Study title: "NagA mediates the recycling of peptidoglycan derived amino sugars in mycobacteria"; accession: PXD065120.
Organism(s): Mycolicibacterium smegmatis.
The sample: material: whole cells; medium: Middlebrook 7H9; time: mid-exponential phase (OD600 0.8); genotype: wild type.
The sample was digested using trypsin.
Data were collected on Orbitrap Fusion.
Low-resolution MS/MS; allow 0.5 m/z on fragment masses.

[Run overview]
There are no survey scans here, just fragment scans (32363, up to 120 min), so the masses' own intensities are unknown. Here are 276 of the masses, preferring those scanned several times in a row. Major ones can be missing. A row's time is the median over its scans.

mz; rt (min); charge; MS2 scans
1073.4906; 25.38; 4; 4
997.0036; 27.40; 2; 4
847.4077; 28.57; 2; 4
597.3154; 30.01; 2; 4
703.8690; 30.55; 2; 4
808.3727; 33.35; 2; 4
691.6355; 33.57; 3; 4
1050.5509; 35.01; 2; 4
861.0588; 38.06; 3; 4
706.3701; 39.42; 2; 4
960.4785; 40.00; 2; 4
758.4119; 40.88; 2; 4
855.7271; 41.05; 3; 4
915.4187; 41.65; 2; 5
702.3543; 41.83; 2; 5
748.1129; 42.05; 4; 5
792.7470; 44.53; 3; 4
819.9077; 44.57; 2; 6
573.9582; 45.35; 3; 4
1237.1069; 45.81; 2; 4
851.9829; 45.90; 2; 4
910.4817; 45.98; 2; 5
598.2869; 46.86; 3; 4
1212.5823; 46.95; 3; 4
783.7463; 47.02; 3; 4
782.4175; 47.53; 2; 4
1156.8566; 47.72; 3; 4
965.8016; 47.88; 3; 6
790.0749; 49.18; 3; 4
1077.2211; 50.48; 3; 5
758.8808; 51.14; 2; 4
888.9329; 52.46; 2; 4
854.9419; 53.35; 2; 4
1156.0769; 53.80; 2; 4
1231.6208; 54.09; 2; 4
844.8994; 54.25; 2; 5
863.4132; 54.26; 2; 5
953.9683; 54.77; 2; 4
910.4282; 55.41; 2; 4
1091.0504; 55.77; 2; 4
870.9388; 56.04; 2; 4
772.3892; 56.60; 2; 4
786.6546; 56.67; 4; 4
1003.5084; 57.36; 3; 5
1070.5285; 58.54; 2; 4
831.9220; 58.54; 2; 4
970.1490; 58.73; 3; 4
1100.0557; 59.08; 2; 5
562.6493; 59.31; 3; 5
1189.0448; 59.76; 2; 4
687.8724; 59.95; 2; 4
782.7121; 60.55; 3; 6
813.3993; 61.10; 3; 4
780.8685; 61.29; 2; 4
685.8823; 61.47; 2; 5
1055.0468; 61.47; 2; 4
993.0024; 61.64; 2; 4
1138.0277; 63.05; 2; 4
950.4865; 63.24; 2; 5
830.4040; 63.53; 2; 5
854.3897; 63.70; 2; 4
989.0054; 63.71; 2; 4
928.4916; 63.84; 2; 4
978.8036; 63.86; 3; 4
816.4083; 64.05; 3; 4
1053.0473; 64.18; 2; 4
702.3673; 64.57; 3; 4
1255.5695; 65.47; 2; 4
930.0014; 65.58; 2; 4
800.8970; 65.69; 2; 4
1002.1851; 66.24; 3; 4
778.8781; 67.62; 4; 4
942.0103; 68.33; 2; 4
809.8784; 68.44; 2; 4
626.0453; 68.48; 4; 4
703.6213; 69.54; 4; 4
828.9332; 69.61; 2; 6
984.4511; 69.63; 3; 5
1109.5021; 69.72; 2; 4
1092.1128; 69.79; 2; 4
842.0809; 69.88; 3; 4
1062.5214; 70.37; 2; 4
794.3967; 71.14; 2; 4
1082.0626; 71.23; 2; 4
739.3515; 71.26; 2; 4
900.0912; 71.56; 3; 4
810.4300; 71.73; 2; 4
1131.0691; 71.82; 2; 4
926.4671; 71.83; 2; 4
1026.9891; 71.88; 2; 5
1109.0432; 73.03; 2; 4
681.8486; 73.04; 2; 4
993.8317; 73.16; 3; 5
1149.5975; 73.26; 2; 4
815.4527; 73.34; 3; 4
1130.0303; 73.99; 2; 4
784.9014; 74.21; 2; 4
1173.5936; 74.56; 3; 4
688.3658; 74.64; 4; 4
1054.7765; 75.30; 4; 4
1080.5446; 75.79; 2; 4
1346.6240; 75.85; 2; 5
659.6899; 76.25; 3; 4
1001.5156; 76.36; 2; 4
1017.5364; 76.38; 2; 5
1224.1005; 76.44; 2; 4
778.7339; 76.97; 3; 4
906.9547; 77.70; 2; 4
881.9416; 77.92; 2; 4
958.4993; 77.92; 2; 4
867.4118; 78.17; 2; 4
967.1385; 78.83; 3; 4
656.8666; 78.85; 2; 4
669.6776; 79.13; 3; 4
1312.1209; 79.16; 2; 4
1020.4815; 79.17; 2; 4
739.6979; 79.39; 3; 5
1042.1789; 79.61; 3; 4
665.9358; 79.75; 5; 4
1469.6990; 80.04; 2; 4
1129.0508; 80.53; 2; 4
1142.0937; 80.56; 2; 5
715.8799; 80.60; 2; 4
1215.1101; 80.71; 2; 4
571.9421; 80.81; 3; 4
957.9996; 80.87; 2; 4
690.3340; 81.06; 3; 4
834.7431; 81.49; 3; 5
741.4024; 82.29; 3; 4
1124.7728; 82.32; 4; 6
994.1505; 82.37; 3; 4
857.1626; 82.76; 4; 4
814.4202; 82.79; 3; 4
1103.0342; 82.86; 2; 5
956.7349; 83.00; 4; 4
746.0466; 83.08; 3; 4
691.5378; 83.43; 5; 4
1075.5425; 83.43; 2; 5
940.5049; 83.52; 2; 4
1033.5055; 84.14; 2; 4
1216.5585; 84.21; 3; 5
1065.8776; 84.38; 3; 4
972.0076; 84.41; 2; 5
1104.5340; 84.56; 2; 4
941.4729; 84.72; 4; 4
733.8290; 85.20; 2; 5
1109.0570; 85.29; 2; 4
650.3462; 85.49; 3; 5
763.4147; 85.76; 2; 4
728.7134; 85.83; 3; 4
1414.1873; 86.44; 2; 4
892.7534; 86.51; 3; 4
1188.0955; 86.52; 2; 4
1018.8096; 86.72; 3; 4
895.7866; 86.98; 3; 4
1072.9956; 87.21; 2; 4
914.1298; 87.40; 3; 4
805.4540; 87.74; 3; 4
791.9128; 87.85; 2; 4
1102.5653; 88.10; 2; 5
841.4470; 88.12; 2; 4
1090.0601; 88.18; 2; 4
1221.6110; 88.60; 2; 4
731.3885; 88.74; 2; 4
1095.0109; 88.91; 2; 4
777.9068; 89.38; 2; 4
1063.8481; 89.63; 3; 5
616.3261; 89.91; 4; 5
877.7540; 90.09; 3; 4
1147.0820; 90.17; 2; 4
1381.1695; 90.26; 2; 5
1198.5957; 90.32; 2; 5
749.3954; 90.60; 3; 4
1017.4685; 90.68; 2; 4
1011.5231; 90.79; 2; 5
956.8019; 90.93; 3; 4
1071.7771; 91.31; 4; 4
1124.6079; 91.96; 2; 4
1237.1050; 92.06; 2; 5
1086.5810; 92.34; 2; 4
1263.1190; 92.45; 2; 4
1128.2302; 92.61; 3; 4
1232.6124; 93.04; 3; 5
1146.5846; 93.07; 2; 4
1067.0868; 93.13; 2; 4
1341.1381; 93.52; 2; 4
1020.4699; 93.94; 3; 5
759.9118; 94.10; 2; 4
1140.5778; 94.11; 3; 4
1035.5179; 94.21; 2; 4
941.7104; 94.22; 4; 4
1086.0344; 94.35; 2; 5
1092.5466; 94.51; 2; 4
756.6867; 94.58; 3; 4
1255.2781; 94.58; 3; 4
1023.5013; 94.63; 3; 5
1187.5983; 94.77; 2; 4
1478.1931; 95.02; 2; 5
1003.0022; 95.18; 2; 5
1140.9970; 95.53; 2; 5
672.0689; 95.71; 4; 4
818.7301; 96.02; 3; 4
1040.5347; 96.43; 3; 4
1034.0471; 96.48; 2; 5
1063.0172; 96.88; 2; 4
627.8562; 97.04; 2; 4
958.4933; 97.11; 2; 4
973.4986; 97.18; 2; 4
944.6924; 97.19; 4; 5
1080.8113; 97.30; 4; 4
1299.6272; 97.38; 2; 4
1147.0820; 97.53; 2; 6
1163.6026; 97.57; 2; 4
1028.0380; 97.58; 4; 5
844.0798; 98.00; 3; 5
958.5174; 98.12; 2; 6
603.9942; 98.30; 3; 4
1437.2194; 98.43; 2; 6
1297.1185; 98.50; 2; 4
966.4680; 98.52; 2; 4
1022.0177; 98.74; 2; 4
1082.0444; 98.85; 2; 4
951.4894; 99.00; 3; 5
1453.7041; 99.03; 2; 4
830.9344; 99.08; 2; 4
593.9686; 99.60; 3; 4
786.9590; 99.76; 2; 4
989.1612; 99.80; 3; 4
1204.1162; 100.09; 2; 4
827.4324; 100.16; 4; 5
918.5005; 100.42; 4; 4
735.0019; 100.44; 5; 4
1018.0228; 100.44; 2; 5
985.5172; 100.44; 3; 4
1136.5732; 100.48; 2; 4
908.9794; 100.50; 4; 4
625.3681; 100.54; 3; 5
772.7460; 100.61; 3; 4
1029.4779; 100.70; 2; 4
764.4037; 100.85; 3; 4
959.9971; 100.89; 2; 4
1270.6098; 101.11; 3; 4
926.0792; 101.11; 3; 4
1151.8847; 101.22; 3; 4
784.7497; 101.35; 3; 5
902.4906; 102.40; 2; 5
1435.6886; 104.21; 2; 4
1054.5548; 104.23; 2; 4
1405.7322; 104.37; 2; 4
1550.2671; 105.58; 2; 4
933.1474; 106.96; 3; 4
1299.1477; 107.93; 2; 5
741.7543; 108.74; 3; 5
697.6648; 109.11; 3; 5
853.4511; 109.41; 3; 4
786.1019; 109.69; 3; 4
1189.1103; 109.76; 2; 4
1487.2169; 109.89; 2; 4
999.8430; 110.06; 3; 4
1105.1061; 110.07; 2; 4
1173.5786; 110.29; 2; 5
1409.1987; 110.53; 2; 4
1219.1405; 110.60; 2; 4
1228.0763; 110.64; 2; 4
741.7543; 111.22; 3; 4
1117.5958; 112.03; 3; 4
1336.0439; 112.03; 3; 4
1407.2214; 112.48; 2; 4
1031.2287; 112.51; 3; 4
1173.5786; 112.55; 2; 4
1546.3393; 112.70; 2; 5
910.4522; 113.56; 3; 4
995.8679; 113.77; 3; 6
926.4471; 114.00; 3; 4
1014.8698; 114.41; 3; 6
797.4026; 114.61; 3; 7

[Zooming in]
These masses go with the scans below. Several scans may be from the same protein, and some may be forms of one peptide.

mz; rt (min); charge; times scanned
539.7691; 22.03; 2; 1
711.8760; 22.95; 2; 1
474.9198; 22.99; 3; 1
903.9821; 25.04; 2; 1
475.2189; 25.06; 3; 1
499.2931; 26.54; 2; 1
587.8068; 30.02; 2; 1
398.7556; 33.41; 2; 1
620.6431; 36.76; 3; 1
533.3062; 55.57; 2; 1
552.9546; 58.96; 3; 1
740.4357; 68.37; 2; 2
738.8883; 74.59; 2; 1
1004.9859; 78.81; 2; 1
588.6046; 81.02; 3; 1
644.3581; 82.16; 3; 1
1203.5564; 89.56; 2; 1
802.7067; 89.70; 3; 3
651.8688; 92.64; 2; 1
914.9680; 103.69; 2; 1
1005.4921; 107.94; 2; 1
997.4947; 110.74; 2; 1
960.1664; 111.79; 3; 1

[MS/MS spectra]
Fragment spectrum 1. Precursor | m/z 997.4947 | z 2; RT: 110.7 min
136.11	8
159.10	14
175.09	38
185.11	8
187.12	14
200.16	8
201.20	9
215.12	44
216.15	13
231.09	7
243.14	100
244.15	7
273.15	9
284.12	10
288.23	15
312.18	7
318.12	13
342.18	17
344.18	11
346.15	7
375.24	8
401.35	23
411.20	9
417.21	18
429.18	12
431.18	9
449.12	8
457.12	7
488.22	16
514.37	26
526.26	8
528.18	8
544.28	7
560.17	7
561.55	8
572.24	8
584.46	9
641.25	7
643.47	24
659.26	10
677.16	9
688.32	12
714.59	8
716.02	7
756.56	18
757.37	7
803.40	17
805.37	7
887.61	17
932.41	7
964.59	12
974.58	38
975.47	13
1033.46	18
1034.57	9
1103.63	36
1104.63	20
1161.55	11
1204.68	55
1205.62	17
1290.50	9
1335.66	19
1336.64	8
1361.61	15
Ions assigned: y1 +R (175.09) | y2 +L (288.23) | y3 +L (401.35) | y4 +L (514.37) | y5 +E (643.47) | y6 +L (756.56) | y7 +M (887.61) | y8 +S (974.58) | y9 +E (1103.63) | y10 +T (1204.68) | y11 +M (1335.66) | b2 +LE (243.14) | b3 +V (342.18) | b4 +S (429.18) | b5 +D (544.28) | b6 +D (659.26) | b4-18 (411.20) | b5-18 (526.26) | b6-18 (641.25) | a2 (215.12) | y6+i (757.37) | y8+i (975.47) | y9+i (1104.63) | y10+i (1205.62) | y11+i (1336.64)
Assignment: LEVSDDMTESMLELLLR
Confidence in the match: almost certain, 99%

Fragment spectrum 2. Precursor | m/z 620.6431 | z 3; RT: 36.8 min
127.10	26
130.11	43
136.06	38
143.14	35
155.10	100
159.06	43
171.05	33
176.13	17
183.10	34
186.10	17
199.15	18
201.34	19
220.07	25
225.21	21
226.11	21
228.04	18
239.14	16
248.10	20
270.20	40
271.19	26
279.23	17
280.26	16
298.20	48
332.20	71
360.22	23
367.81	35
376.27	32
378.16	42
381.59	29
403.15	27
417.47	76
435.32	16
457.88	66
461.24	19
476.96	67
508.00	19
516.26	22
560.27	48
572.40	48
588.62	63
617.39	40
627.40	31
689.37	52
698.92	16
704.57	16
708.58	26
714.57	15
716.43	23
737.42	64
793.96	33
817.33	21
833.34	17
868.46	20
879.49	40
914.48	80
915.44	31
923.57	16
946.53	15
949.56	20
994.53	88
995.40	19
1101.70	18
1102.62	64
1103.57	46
Ions assigned: y5 (560.27) | y6 +E (689.37) | y7 +Q (817.33) | y8 +P (914.48) | y8^2 (457.88) | b2^2 +HD (127.10) | b4^2 +SH (239.14) | b5^2 +W (332.20) | b6^2 +V (381.59) | b7 +A (833.34) | b7^2 (417.47) | b8 +L (946.53) | b14^2 (793.96) | a2 (225.21) | imm(W) (159.06) | y8+i (915.44)
Assignment: HDSHWVALPQEGQTVR
Confidence in the match: almost certain, 99%

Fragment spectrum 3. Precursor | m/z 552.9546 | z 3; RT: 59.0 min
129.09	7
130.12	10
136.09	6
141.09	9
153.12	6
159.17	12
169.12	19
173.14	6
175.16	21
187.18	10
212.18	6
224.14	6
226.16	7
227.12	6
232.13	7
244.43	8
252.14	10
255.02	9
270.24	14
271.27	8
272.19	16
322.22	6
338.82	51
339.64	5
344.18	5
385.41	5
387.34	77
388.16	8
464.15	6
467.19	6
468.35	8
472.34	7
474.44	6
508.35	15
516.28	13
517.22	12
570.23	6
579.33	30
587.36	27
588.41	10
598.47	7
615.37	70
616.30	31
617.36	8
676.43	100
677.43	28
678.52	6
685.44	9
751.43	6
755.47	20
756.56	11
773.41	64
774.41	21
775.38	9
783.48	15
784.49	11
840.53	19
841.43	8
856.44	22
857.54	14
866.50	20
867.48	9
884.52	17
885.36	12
Ions assigned: y1 +R (175.16) | y4 +FGE (508.35) | y5 +A (579.33) | y6 +P (676.43) | y6^2 (338.82) | y7 +P (773.41) | y7^2 (387.34) | b2 +DR (272.19) | b4 +PF (516.28) | b5 +V (615.37) | b7 +PA (783.48) | b8 +T (884.52) | y3-17 (344.18) | b8-18 (866.50) | a5 (587.36) | y7-18 or a7 (755.47) | b5+i (616.30) | y7+i (774.41) | b8-18+i (867.48) | b8+i (885.36)
Assignment: DRPFVPATPPAFGER
Confidence in the match: almost certain, 99%

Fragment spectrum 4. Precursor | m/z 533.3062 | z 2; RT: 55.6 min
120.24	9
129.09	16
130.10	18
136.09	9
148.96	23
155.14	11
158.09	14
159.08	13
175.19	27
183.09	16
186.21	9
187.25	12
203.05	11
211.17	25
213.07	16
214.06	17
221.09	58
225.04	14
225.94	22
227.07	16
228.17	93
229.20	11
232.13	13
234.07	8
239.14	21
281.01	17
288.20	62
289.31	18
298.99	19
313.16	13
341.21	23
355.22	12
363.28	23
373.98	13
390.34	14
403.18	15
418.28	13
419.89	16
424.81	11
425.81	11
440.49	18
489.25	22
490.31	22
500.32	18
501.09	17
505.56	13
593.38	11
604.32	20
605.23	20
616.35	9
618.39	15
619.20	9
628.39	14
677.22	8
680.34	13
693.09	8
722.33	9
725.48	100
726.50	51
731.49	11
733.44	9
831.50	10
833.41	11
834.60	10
Ions assigned: y1 +R (175.19) | y2 +L (288.20) | y3 +D (403.18) | y4 +P (500.32) | y5 +Q (628.39) | y6 +P (725.48) | y6^2 (363.28) | y7^2 +I (419.89) | b2 +LN (228.17) | b3 +I (341.21) | y1-17 (158.09) | b2-17 (211.17) | a3 (313.16) | y6+i (726.50)
Assignment: LNIPQPDLR
Confidence in the match: almost certain, 99%

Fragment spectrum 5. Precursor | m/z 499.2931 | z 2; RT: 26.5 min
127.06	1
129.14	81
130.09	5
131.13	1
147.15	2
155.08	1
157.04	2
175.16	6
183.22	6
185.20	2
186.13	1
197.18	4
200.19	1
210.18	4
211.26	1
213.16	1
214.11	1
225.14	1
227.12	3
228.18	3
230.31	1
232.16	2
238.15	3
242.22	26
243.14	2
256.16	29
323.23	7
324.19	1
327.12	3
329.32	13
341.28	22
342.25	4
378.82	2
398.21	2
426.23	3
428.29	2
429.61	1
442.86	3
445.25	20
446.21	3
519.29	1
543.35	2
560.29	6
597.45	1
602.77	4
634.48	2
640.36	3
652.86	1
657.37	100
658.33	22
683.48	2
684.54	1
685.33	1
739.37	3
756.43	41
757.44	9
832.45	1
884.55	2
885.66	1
Ions assigned: y1 +R (175.16) | y2 +G (232.16) | y4 +NV (445.25) | y5 +D (560.29) | y6 +P (657.37) | y6^2 (329.32) | y7 +V (756.43) | y8 +K (884.55) | y8^2 (442.86) | b2 +IK (242.22) | b3 +V (341.28) | y6-17 (640.36) | y7-17 (739.37) | b3-18 (323.23) | y4+i (446.21) | y6+i (658.33) | y7+i (757.44) | y8+i (885.66)
Assignment: IKVPDNVGR
Confidence in the match: almost certain, 99%

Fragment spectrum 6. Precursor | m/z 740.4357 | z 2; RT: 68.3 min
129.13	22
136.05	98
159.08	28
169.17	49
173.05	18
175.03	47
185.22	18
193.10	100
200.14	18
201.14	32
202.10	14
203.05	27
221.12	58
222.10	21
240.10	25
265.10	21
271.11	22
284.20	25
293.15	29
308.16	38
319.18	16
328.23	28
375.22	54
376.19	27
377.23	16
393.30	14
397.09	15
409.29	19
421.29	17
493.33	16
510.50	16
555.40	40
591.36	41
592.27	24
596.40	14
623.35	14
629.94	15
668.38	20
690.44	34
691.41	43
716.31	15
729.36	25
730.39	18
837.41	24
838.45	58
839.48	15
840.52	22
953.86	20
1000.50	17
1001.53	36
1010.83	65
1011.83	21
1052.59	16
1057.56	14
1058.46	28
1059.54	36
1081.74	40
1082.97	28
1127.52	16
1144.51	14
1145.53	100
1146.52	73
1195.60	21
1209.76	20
Ions assigned: y1 +R (175.03) | y5 (555.40) | y6 +I (668.38) | y8 +TA (840.52) | y9 +L (953.86) | y10 +G (1010.83) | y11 +A (1081.74) | y12 +Q (1209.76) | b3 +AAQ (271.11) | b7-17 (623.35) | y10+i (1011.83)
Assignment: AAQQAGLTAIPAIVR
Confidence in the match: highly likely, 90%

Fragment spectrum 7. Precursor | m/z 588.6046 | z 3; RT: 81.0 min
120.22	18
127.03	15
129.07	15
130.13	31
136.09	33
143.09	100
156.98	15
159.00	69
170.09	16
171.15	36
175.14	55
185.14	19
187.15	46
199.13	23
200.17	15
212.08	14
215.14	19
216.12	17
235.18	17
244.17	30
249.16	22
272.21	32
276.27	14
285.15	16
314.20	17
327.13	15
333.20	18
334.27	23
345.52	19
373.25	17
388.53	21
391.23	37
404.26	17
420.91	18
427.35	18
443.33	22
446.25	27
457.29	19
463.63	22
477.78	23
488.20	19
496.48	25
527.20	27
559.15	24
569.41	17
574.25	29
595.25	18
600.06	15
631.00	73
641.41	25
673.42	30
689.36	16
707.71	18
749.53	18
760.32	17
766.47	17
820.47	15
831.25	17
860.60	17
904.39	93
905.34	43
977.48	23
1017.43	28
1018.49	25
Ions assigned: y1 +R (175.14) | y3 +MH (443.33) | y4 +M (574.25) | y5 +D (689.36) | y6 +A (760.32) | y8 +GS (904.39) | y9 +I (1017.43) | b2 +GI (171.15) | b3 +N (285.15) | a2 (143.09) | imm(F) (120.22) | imm(W) (159.00) | y8+i (905.34)
Assignment: GINEFWIGSADMMHR
Confidence in the match: almost certain, 99%

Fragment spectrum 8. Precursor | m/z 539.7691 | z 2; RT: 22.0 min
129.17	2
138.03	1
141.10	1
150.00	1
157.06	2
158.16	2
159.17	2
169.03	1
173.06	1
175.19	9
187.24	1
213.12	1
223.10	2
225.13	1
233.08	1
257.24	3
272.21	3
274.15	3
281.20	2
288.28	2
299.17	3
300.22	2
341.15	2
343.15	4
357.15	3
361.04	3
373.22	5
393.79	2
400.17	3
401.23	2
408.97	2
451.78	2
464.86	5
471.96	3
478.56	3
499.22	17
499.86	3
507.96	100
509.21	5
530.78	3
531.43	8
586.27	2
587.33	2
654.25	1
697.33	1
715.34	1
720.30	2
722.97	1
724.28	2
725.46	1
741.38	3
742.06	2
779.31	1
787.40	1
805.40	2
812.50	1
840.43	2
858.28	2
Ions assigned: y1 +R (175.19) | y2 +V (274.15) | y5 +GLS (531.43) | b2 +RD (272.21) | y1-17 (158.16) | b5-18 (587.33) | a3 (373.22) | precursor-18^2 (530.78)
Assignment: RDEM(+15.99)GLSVR
Confidence in the match: almost certain, 99%

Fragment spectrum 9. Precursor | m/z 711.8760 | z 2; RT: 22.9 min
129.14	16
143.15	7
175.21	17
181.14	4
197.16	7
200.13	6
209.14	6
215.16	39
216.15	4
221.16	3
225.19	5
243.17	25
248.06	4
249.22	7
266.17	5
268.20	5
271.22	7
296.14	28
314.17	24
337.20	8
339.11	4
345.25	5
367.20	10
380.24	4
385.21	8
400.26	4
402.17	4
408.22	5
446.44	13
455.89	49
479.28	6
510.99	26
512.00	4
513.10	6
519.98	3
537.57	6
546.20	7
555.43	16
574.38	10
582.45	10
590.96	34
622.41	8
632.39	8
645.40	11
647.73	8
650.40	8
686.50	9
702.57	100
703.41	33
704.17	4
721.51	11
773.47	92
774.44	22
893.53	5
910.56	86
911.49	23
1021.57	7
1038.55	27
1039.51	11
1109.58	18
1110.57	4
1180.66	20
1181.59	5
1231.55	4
Ions assigned: y1 +R (175.21) | y3 +GI (345.25) | y4 +T (446.44) | y5 +Q (574.38) | y6 +A (645.40) | y7 +G (702.57) | y8 +A (773.47) | y9 +H (910.56) | y9^2 (455.89) | y10 +Q (1038.55) | y10^2 (519.98) | y11 +A (1109.58) | y11^2 (555.43) | y12 +A (1180.66) | y12^2 (590.96) | b2 +EI (243.17) | b3 +A (314.17) | b4 +A (385.21) | b6 +QH (650.40) | b7 +A (721.51) | y2-17 (271.22) | y9-17 (893.53) | y10-17 (1021.57) | y10-18^2 (510.99) | b2-18 (225.19) | b3-18 (296.14) | b4-18 (367.20) | b6-18 (632.39) | b13-17 (1231.55) | a2 (215.16) | a6 (622.41) | y8+i (774.44) | y9+i (911.49) | y10+i (1039.51) | y11+i (1110.57) | y12+i (1181.59)
Assignment: EIAAQHAGAQTGIR
Confidence in the match: almost certain, 99%

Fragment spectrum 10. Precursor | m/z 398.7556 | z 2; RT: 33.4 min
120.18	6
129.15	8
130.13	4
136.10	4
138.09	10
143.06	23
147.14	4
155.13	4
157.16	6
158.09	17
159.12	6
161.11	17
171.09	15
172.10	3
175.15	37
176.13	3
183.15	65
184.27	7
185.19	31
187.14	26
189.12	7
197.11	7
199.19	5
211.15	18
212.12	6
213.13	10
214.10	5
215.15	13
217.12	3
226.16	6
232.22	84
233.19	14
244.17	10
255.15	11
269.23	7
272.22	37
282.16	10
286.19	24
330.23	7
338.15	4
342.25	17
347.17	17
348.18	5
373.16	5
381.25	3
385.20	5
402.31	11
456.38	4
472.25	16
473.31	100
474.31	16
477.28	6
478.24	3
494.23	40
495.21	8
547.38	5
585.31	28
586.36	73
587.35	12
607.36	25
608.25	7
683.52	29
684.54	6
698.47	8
Ions assigned: y1 +R (175.15) | y3 +VQ (402.31) | y4 +A (473.31) | y5 +I (586.36) | y6 +P (683.52) | y6^2 (342.25) | b2 +LP (211.15) | b5 +IAV (494.23) | y1-18 (157.16) | y1-17 (158.09) | y2-17 (286.19) | y3-17 (385.20) | a2 (183.15) | y4+i (474.31) | b5+i (495.21) | y5+i (587.35) | y6+i (684.54)
Assignment: LPIAVQR
Confidence in the match: almost certain, 99%

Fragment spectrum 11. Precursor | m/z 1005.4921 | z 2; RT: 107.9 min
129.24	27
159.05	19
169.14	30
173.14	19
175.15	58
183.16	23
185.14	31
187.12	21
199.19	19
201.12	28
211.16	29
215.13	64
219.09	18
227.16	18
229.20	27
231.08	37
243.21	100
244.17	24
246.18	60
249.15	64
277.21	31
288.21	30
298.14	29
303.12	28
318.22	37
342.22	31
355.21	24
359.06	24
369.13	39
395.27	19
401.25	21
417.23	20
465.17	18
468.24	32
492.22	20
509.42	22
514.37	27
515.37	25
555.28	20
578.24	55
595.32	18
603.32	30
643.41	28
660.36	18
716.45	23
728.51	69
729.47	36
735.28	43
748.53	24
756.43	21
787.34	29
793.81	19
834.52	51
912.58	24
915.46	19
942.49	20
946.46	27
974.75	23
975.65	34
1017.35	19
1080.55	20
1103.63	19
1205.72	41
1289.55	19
Relative to scan 1, the neutral mass is about 15.99 Da heavier. Recurring here: scan 1's b3, y1, y2, y4, y5, y6, y8 and y9.
Ions assigned: y1 +R (175.15) | y2 +L (288.21) | y4 +LL (514.37) | y5 +E (643.41) | y6 +L (756.43) | y8 +SM (974.75) | y9 +E (1103.63) | y10^2 +T (603.32) | b2 +LE (243.21) | b3 +V (342.22) | a2 (215.13) | y3 or a4 (401.25)
Assignment: LEVSDDM(+15.99)TESMLELLLR
Confidence in the match: almost certain, 98%

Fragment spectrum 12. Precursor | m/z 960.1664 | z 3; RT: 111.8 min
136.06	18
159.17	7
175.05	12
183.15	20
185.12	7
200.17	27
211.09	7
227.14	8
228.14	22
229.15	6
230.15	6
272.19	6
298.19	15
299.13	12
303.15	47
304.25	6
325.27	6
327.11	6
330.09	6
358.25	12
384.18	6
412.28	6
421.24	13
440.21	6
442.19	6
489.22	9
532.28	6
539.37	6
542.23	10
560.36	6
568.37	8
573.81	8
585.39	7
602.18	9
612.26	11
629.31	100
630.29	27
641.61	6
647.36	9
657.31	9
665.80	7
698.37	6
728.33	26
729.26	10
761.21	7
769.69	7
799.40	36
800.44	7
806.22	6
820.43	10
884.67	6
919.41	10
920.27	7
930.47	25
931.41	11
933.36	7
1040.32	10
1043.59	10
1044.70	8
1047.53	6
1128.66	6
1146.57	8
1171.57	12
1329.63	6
Ions assigned: y1 +R (175.05) | y3 +VF (421.24) | y3^2 (211.09) | y8 (820.43) | y9 +V (919.41) | y17^3 (612.26) | y19^2 +DE (1040.32) | b2 +AL (185.12) | y11-17 (1146.57) | y9+i (920.27)
Assignment: ALRDAMAADERVLVFGEDVATLGGVFR
Confidence in the match: more likely than not, 65%

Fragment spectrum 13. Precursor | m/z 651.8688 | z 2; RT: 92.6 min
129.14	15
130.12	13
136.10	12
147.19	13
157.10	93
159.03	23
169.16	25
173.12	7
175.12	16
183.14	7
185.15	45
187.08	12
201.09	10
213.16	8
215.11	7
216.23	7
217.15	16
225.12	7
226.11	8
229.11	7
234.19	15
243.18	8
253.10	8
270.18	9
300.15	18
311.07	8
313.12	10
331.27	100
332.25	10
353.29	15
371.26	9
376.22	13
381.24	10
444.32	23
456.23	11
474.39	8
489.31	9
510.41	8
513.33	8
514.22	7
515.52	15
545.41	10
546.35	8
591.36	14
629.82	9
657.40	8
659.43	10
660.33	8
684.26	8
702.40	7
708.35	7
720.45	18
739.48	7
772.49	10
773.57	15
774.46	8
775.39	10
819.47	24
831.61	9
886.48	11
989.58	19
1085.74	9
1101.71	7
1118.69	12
Ions assigned: y1 +K (147.19) | y2 +S (234.19) | y3 +P (331.27) | y4 +L (444.32) | y5 +F (591.36) | y6 +E (720.45) | y7 +V (819.47) | y9 +GL (989.58) | y10 +E (1118.69) | b2 +AL (185.15) | b4 +EG (371.26) | y1-18 (129.14) | y2-17 (217.15) | y6-18 (702.40) | y10-17 (1101.71) | b4-18 (353.29) | a2 (157.10) | a5 (456.23)
Assignment: ALEGLVEFLPSK
Confidence in the match: almost certain, 99%

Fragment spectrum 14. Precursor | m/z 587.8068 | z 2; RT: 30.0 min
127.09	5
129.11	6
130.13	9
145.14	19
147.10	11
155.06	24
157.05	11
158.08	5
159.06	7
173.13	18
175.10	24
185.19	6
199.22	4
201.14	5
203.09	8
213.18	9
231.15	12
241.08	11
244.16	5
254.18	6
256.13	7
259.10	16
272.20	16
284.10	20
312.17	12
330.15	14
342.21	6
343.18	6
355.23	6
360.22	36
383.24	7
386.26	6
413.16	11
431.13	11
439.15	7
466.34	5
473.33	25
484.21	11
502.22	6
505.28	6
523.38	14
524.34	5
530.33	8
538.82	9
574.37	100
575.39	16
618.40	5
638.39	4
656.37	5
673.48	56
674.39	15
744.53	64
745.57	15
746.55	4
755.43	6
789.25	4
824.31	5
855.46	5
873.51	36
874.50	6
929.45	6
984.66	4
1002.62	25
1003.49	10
Ions assigned: y1 +R (175.10) | y3 +AN (360.22) | y4 +L (473.33) | y5 +T (574.37) | y6 +V (673.48) | y7 +A (744.53) | y8 +E (873.51) | y9 +E (1002.62) | b2 +AT (173.13) | b4 +EE (431.13) | b5 +A (502.22) | y1-18 (157.05) | y2-17 (272.20) | y3-18 (342.21) | y3-17 (343.18) | y6-17 (656.37) | y8-18 (855.46) | b2-18 (155.06) | b3-18 (284.10) | b4-18 (413.16) | b5-18 (484.21) | a2 (145.14) | y5+i (575.39) | y6+i (674.39) | y7+i (745.57) | y8+i (874.50) | y9+i (1003.49)
Assignment: ATEEAVTLANR
Confidence in the match: almost certain, 99%

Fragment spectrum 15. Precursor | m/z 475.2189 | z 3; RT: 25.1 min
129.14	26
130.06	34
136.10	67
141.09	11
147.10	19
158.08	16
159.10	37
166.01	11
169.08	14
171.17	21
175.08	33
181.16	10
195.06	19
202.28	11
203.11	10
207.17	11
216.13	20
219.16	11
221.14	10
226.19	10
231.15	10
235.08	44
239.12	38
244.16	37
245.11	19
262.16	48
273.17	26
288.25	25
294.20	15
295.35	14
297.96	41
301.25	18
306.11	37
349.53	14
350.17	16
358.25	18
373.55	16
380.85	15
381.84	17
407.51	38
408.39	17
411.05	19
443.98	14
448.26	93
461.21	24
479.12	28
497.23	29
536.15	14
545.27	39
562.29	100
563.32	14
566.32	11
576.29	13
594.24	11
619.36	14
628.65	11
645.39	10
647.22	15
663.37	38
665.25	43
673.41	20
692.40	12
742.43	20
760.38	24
Ions assigned: y1 +K (147.10) | y2 +P (244.16) | y3 +N (358.25) | y6 +GNY (692.40) | b3 +YC(+57.02)H (461.21) | b3^2 (231.15) | y1-18 (129.14) | y2-18 (226.19) | b2-18 (306.11) | imm(Y) (136.10)
Assignment: YC(+57.02)HIGTGNYNPK
Confidence in the match: highly likely, 90%

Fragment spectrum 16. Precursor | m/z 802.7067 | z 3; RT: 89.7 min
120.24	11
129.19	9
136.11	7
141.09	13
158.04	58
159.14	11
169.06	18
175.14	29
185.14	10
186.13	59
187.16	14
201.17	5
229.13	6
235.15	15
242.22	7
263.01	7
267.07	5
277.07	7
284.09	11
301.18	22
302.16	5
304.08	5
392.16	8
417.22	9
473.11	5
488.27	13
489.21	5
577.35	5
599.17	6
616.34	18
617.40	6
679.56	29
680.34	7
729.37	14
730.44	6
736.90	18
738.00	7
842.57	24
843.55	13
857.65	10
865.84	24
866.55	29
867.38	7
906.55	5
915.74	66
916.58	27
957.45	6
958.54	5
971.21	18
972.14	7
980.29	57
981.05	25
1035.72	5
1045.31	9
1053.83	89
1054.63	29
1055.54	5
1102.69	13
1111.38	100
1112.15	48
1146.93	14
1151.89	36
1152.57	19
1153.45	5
Ions assigned: y1 +R (175.14) | y2 +E (304.08) | y3 +L (417.22) | y4 +A (488.27) | y5 +Q (616.34) | y6 +L (729.37) | y7 +L (842.57) | y8 +D (957.45) | y11^2 +RDE (679.56) | y12^2 +D (736.90) | y14^2 +EE (865.84) | y15^2 +V (915.74) | y16^2 +E (980.29) | y17^2 +F (1053.83) | y18^2 +D (1111.38) | y19^2 +A (1146.93) | b2 +NA (186.13) | b3 +D (301.18) | b5 +FE (577.35) | y16-18^2 (971.21) | b2-17 (169.06) | b3-17 (284.09) | a2 (158.04) | imm(F) (120.24) | y4+i (489.21) | y5+i (617.40) | y6+i (730.44) | y7+i (843.55)
Assignment: NADFEVEEDRDEDLLQALER
Confidence in the match: almost certain, 99%

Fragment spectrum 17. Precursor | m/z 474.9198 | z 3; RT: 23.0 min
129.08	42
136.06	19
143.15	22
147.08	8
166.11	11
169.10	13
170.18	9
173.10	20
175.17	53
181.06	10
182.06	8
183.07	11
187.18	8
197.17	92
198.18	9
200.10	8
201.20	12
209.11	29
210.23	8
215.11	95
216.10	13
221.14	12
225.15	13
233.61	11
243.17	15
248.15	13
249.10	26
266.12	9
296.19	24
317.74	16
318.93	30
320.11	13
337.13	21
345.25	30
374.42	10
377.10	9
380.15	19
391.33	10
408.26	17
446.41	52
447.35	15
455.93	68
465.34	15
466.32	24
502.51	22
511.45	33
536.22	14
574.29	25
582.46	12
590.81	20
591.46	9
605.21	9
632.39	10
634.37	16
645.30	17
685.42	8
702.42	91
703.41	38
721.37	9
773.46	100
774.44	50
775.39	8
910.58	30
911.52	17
Same neutral mass as scan 9, in a different charge state and at about the same time. The peaks in common include scan 9's y4, y5, y6, y7, y8, y9, y9^2 and y12^2.
Ions assigned: y1 +R (175.17) | y3 +GI (345.25) | y3^2 (173.10) | y4 +T (446.41) | y5 +Q (574.29) | y6 +A (645.30) | y7 +G (702.42) | y8 +A (773.46) | y9 +H (910.58) | y9^2 (455.93) | y12^2 +AAQ (590.81) | b2 +EI (243.17) | b7 (721.37) | y7-17 (685.42) | b2-18 (225.15) | b3-18 (296.19) | a2 (215.11) | y4+i (447.35) | y7+i (703.41) | y8+i (774.44) | y9+i (911.52)
Assignment: EIAAQHAGAQTGIR
Confidence in the match: almost certain, 99%

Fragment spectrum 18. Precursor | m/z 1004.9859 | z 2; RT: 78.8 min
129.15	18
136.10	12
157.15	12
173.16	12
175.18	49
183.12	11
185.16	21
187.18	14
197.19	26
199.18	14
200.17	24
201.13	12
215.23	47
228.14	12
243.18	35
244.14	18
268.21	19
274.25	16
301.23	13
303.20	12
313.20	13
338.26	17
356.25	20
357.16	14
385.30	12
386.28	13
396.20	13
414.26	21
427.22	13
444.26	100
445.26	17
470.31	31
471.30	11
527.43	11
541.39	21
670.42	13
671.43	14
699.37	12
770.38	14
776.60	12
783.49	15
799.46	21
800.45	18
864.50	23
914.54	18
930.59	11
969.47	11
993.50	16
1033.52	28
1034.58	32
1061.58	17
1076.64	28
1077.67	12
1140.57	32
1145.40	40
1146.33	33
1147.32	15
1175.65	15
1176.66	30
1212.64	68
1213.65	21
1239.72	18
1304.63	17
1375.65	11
Ions assigned: y1 +R (175.18) | y4 +PAT (444.26) | y8 (864.50) | y9 +E (993.50) | y10 +F (1140.57) | y11 +V (1239.72) | b2 +LT (215.23) | b4 +AQ (414.26) | b5 +L (527.43) | b7 +NE (770.38) | y1-18 (157.15) | b2-18 (197.19) | b3-18 (268.21) | b4-18 (396.20) | a2 (187.18) | a4 (386.28) | y4+i (445.26)
Assignment: LTAQLNEVFESAM(+15.99)DPATR
Confidence in the match: almost certain, 99%

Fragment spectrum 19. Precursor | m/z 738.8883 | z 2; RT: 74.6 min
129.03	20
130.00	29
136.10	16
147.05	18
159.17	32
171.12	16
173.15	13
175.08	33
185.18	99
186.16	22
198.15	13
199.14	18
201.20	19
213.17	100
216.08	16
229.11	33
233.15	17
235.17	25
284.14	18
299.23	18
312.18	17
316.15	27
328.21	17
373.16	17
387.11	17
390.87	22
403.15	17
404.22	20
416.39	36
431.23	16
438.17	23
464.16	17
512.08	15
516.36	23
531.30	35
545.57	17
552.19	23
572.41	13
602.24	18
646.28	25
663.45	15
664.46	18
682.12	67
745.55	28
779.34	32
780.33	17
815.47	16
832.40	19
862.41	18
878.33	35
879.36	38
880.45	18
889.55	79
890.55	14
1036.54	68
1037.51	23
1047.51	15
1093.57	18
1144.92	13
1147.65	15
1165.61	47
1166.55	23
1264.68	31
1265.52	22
Ions assigned: y1 +R (175.08) | y3 +LQ (416.39) | y4 +D (531.30) | y5 +D (646.28) | y6 +V (745.55) | y6^2 (373.16) | y7 +S (832.40) | y8 +G (889.55) | y9 +F (1036.54) | y10 +E (1165.61) | y11 +V (1264.68) | b2 +IV (213.17) | b3 +V (312.18) | y7-17 (815.47) | a2 (185.18) | y8+i (890.55) | y9+i (1037.51) | y10+i (1166.55) | y11+i (1265.52)
Assignment: IVVEFGSVDDLQR
Confidence in the match: almost certain, 99%

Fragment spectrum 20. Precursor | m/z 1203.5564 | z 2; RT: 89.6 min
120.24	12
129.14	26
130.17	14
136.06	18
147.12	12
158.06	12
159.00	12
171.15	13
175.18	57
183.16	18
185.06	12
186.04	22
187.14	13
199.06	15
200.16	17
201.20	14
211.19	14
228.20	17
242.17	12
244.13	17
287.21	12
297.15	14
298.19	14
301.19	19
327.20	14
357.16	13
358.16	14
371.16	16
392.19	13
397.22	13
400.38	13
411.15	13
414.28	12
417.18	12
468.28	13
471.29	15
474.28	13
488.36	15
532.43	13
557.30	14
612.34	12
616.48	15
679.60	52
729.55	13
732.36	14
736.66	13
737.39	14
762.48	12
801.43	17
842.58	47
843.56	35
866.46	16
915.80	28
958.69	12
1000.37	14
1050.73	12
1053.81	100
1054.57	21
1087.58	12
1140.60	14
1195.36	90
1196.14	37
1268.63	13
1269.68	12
Same neutral mass as scan 16, in a different charge state and at about the same time. The peaks in common include scan 16's y3, y4, y5, y6, y7, y11^2, y15^2 and y17^2.
Ions assigned: y1 +R (175.18) | y3 +LE (417.18) | y4 +A (488.36) | y5 +Q (616.48) | y6 +L (729.55) | y7 +L (842.58) | y11^2 (679.60) | y13^2 +ED (801.43) | y15^2 +VE (915.80) | y17^2 +FE (1053.81) | b2 +NA (186.04) | b3 +D (301.19) | y2-17 (287.21) | y4-17 (471.29) | a2 or y1-17 (158.06) | imm(F) (120.24)
Assignment: NADFEVEEDRDEDLLQALER
Confidence in the match: almost certain, 99%

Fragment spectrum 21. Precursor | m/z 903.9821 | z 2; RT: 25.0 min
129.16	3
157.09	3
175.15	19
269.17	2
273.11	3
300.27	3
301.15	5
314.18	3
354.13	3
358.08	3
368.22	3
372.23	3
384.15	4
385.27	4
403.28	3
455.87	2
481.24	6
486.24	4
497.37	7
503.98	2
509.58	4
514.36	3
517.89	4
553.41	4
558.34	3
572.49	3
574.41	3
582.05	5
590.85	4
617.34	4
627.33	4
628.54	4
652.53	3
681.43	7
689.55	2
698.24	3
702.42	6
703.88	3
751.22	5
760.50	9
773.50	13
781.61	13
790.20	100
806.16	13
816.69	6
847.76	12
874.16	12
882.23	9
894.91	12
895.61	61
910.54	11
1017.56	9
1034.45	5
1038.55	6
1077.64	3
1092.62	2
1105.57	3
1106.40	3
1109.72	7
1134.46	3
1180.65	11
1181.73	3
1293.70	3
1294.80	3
Compared with scan 17, the neutral mass is about 384.21 Da heavier. Recurring here: scan 17's y1, y5, y7, y8, y9, y9^2 and y12^2. Moved by the same mass: scan 17's b2 to 627.33 (b5 here), b7 to 1105.57 (b10 here).
Ions assigned: y1 +R (175.15) | y5 (574.41) | y7 +GA (702.42) | y8 +A (773.50) | y9 +H (910.54) | y9^2 (455.87) | y10 +Q (1038.55) | y11 +A (1109.72) | y12 +A (1180.65) | y12^2 (590.85) | y13 +I (1293.70) | y15^2 +RE (790.20) | y16^2 +D (847.76) | b3 +IDR (385.27) | b4 +E (514.36) | b5 +I (627.33) | b9 (1034.45) | b10 +A (1105.57) | b15^2 (760.50) | y1-18 (157.09) | y11-17 (1092.62) | b3-17 (368.22) | b4-17 (497.37) | b6-17 (681.43) | b9-17 (1017.56) | a4 (486.24) | a10 (1077.64) | precursor-18^2 (894.91) | b10+i (1106.40) | y12+i (1181.73) | y13+i (1294.80)
Assignment: IDREIAAQHAGAQTGIR
Confidence in the match: almost certain, 99%

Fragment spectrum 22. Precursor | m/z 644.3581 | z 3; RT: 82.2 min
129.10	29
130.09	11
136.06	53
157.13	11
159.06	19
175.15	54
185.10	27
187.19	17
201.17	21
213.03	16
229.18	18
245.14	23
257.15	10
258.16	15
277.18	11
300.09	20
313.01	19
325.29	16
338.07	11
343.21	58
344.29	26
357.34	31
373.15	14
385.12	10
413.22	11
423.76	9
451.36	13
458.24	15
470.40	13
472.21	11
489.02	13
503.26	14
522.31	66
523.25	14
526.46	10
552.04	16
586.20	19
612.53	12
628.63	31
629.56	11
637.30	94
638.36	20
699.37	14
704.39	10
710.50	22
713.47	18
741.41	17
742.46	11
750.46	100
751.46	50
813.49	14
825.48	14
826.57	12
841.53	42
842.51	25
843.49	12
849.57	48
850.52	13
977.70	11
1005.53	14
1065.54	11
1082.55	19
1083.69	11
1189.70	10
Ions assigned: y1 +R (175.15) | y2 +Y (338.07) | y3 +L (451.36) | y4 +A (522.31) | y5 +D (637.30) | y6 +I (750.46) | y7 +V (849.57) | y8 +Q (977.70) | b7 (710.50) | b8 +D (825.48) | b8^2 (413.22) | b10 +EQ (1082.55) | y1-18 or b3^2 (157.13) | imm(Y) (136.06) | y4+i (523.25) | y5+i (638.36) | y6+i (751.46) | y7+i (850.52) | b10+i (1083.69)
Assignment: LKANALVDEQVIDALYR
Confidence in the match: almost certain, 98%

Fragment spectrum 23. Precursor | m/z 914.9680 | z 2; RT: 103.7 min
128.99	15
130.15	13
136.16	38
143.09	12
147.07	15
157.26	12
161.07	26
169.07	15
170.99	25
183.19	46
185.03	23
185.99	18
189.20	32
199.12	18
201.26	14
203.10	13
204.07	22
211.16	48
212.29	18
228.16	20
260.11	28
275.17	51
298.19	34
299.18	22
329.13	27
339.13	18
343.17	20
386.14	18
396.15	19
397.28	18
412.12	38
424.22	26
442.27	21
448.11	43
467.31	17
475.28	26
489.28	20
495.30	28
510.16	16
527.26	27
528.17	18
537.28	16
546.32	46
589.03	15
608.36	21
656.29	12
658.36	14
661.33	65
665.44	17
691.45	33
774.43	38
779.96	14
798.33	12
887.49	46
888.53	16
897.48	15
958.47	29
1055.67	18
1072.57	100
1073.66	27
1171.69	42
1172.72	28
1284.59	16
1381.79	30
Ions assigned: y1 +K (147.07) | y2 +G (204.07) | y3 +A (275.17) | y5 +AE (475.28) | y6 +A (546.32) | y7 +D (661.33) | y8 +I (774.43) | y9 +L (887.49) | y10 +A (958.47) | y11 +N (1072.57) | y12 +V (1171.69) | y13 +I (1284.59) | y14 +P (1381.79) | y14^2 (691.45) | b2 +TS (189.20) | b5 +GDS (448.11) | b7 +PI (658.36) | y4-18 (386.14) | b3-18 (228.16) | b4-18 (343.17) | b6-18 (527.26) | a2 (161.07) | y9+i (888.53) | y11+i (1073.66) | y12+i (1172.72)
Assignment: TSGDSPIVNALIDAAEAGK
Confidence in the match: almost certain, 99%

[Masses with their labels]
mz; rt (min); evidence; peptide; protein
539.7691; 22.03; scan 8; RDEM(+15.99)GLSVR; ppk
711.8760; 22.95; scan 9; EIAAQHAGAQTGIR; ppk
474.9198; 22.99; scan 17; EIAAQHAGAQTGIR; ppk
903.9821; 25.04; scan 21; IDREIAAQHAGAQTGIR; ppk
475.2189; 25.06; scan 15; YC(+57.02)HIGTGNYNPK; ppk
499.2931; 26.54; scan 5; IKVPDNVGR; ppk
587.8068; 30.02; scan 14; ATEEAVTLANR; parB
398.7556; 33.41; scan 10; LPIAVQR; parB
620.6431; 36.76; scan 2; HDSHWVALPQEGQTVR; ppk
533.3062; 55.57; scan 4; LNIPQPDLR; espG1
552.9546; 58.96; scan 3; DRPFVPATPPAFGER; ppk
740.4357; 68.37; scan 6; AAQQAGLTAIPAIVR; parB
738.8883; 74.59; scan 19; IVVEFGSVDDLQR; parB
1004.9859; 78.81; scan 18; LTAQLNEVFESAM(+15.99)DPATR; ppk
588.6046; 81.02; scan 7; GINEFWIGSADMMHR; ppk
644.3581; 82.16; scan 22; LKANALVDEQVIDALYR; ppk
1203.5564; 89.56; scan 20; NADFEVEEDRDEDLLQALER; ppk
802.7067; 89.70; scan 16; NADFEVEEDRDEDLLQALER; ppk
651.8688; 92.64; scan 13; ALEGLVEFLPSK; espG1
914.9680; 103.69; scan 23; TSGDSPIVNALIDAAEAGK; ppk
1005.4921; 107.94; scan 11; LEVSDDM(+15.99)TESMLELLLR; ppk
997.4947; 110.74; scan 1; LEVSDDMTESMLELLLR; ppk
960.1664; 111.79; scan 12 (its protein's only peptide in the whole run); ALRDAMAADERVLVFGEDVATLGGVFR (uncertain); 3-methyl-2-oxobutanoate dehydrogenase subunit beta (A0R1D3), if the peptide is right (rests on one peptide)

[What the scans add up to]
- Scans 1, 2, 3, 5, 7, 8, 9, 11, 15, 16, 17, 18, 20, 21, 22 and 23: 13 peptides of Polyphosphate kinase (ppk, A0QUZ3). These scans cover residues 112-120, 228-236, 283-302, 315-331, 365-379, 430-448, 506-517, 572-605, 654-668, 685-702 and 708-723 of its 736 residues.
- Scans 4 and 13: 2 peptides of ESX-1 secretion-associated protein EspG1 (espG1, A0QNI7). These scans cover residues 47-55 and 257-268 of its 282 residues.
- Scans 6, 10, 14 and 19: 4 peptides of Chromosome-partitioning protein parB (parB, I7GC04). These scans cover residues 150-164, 228-234, 275-285 and 329-341 of its 351 residues.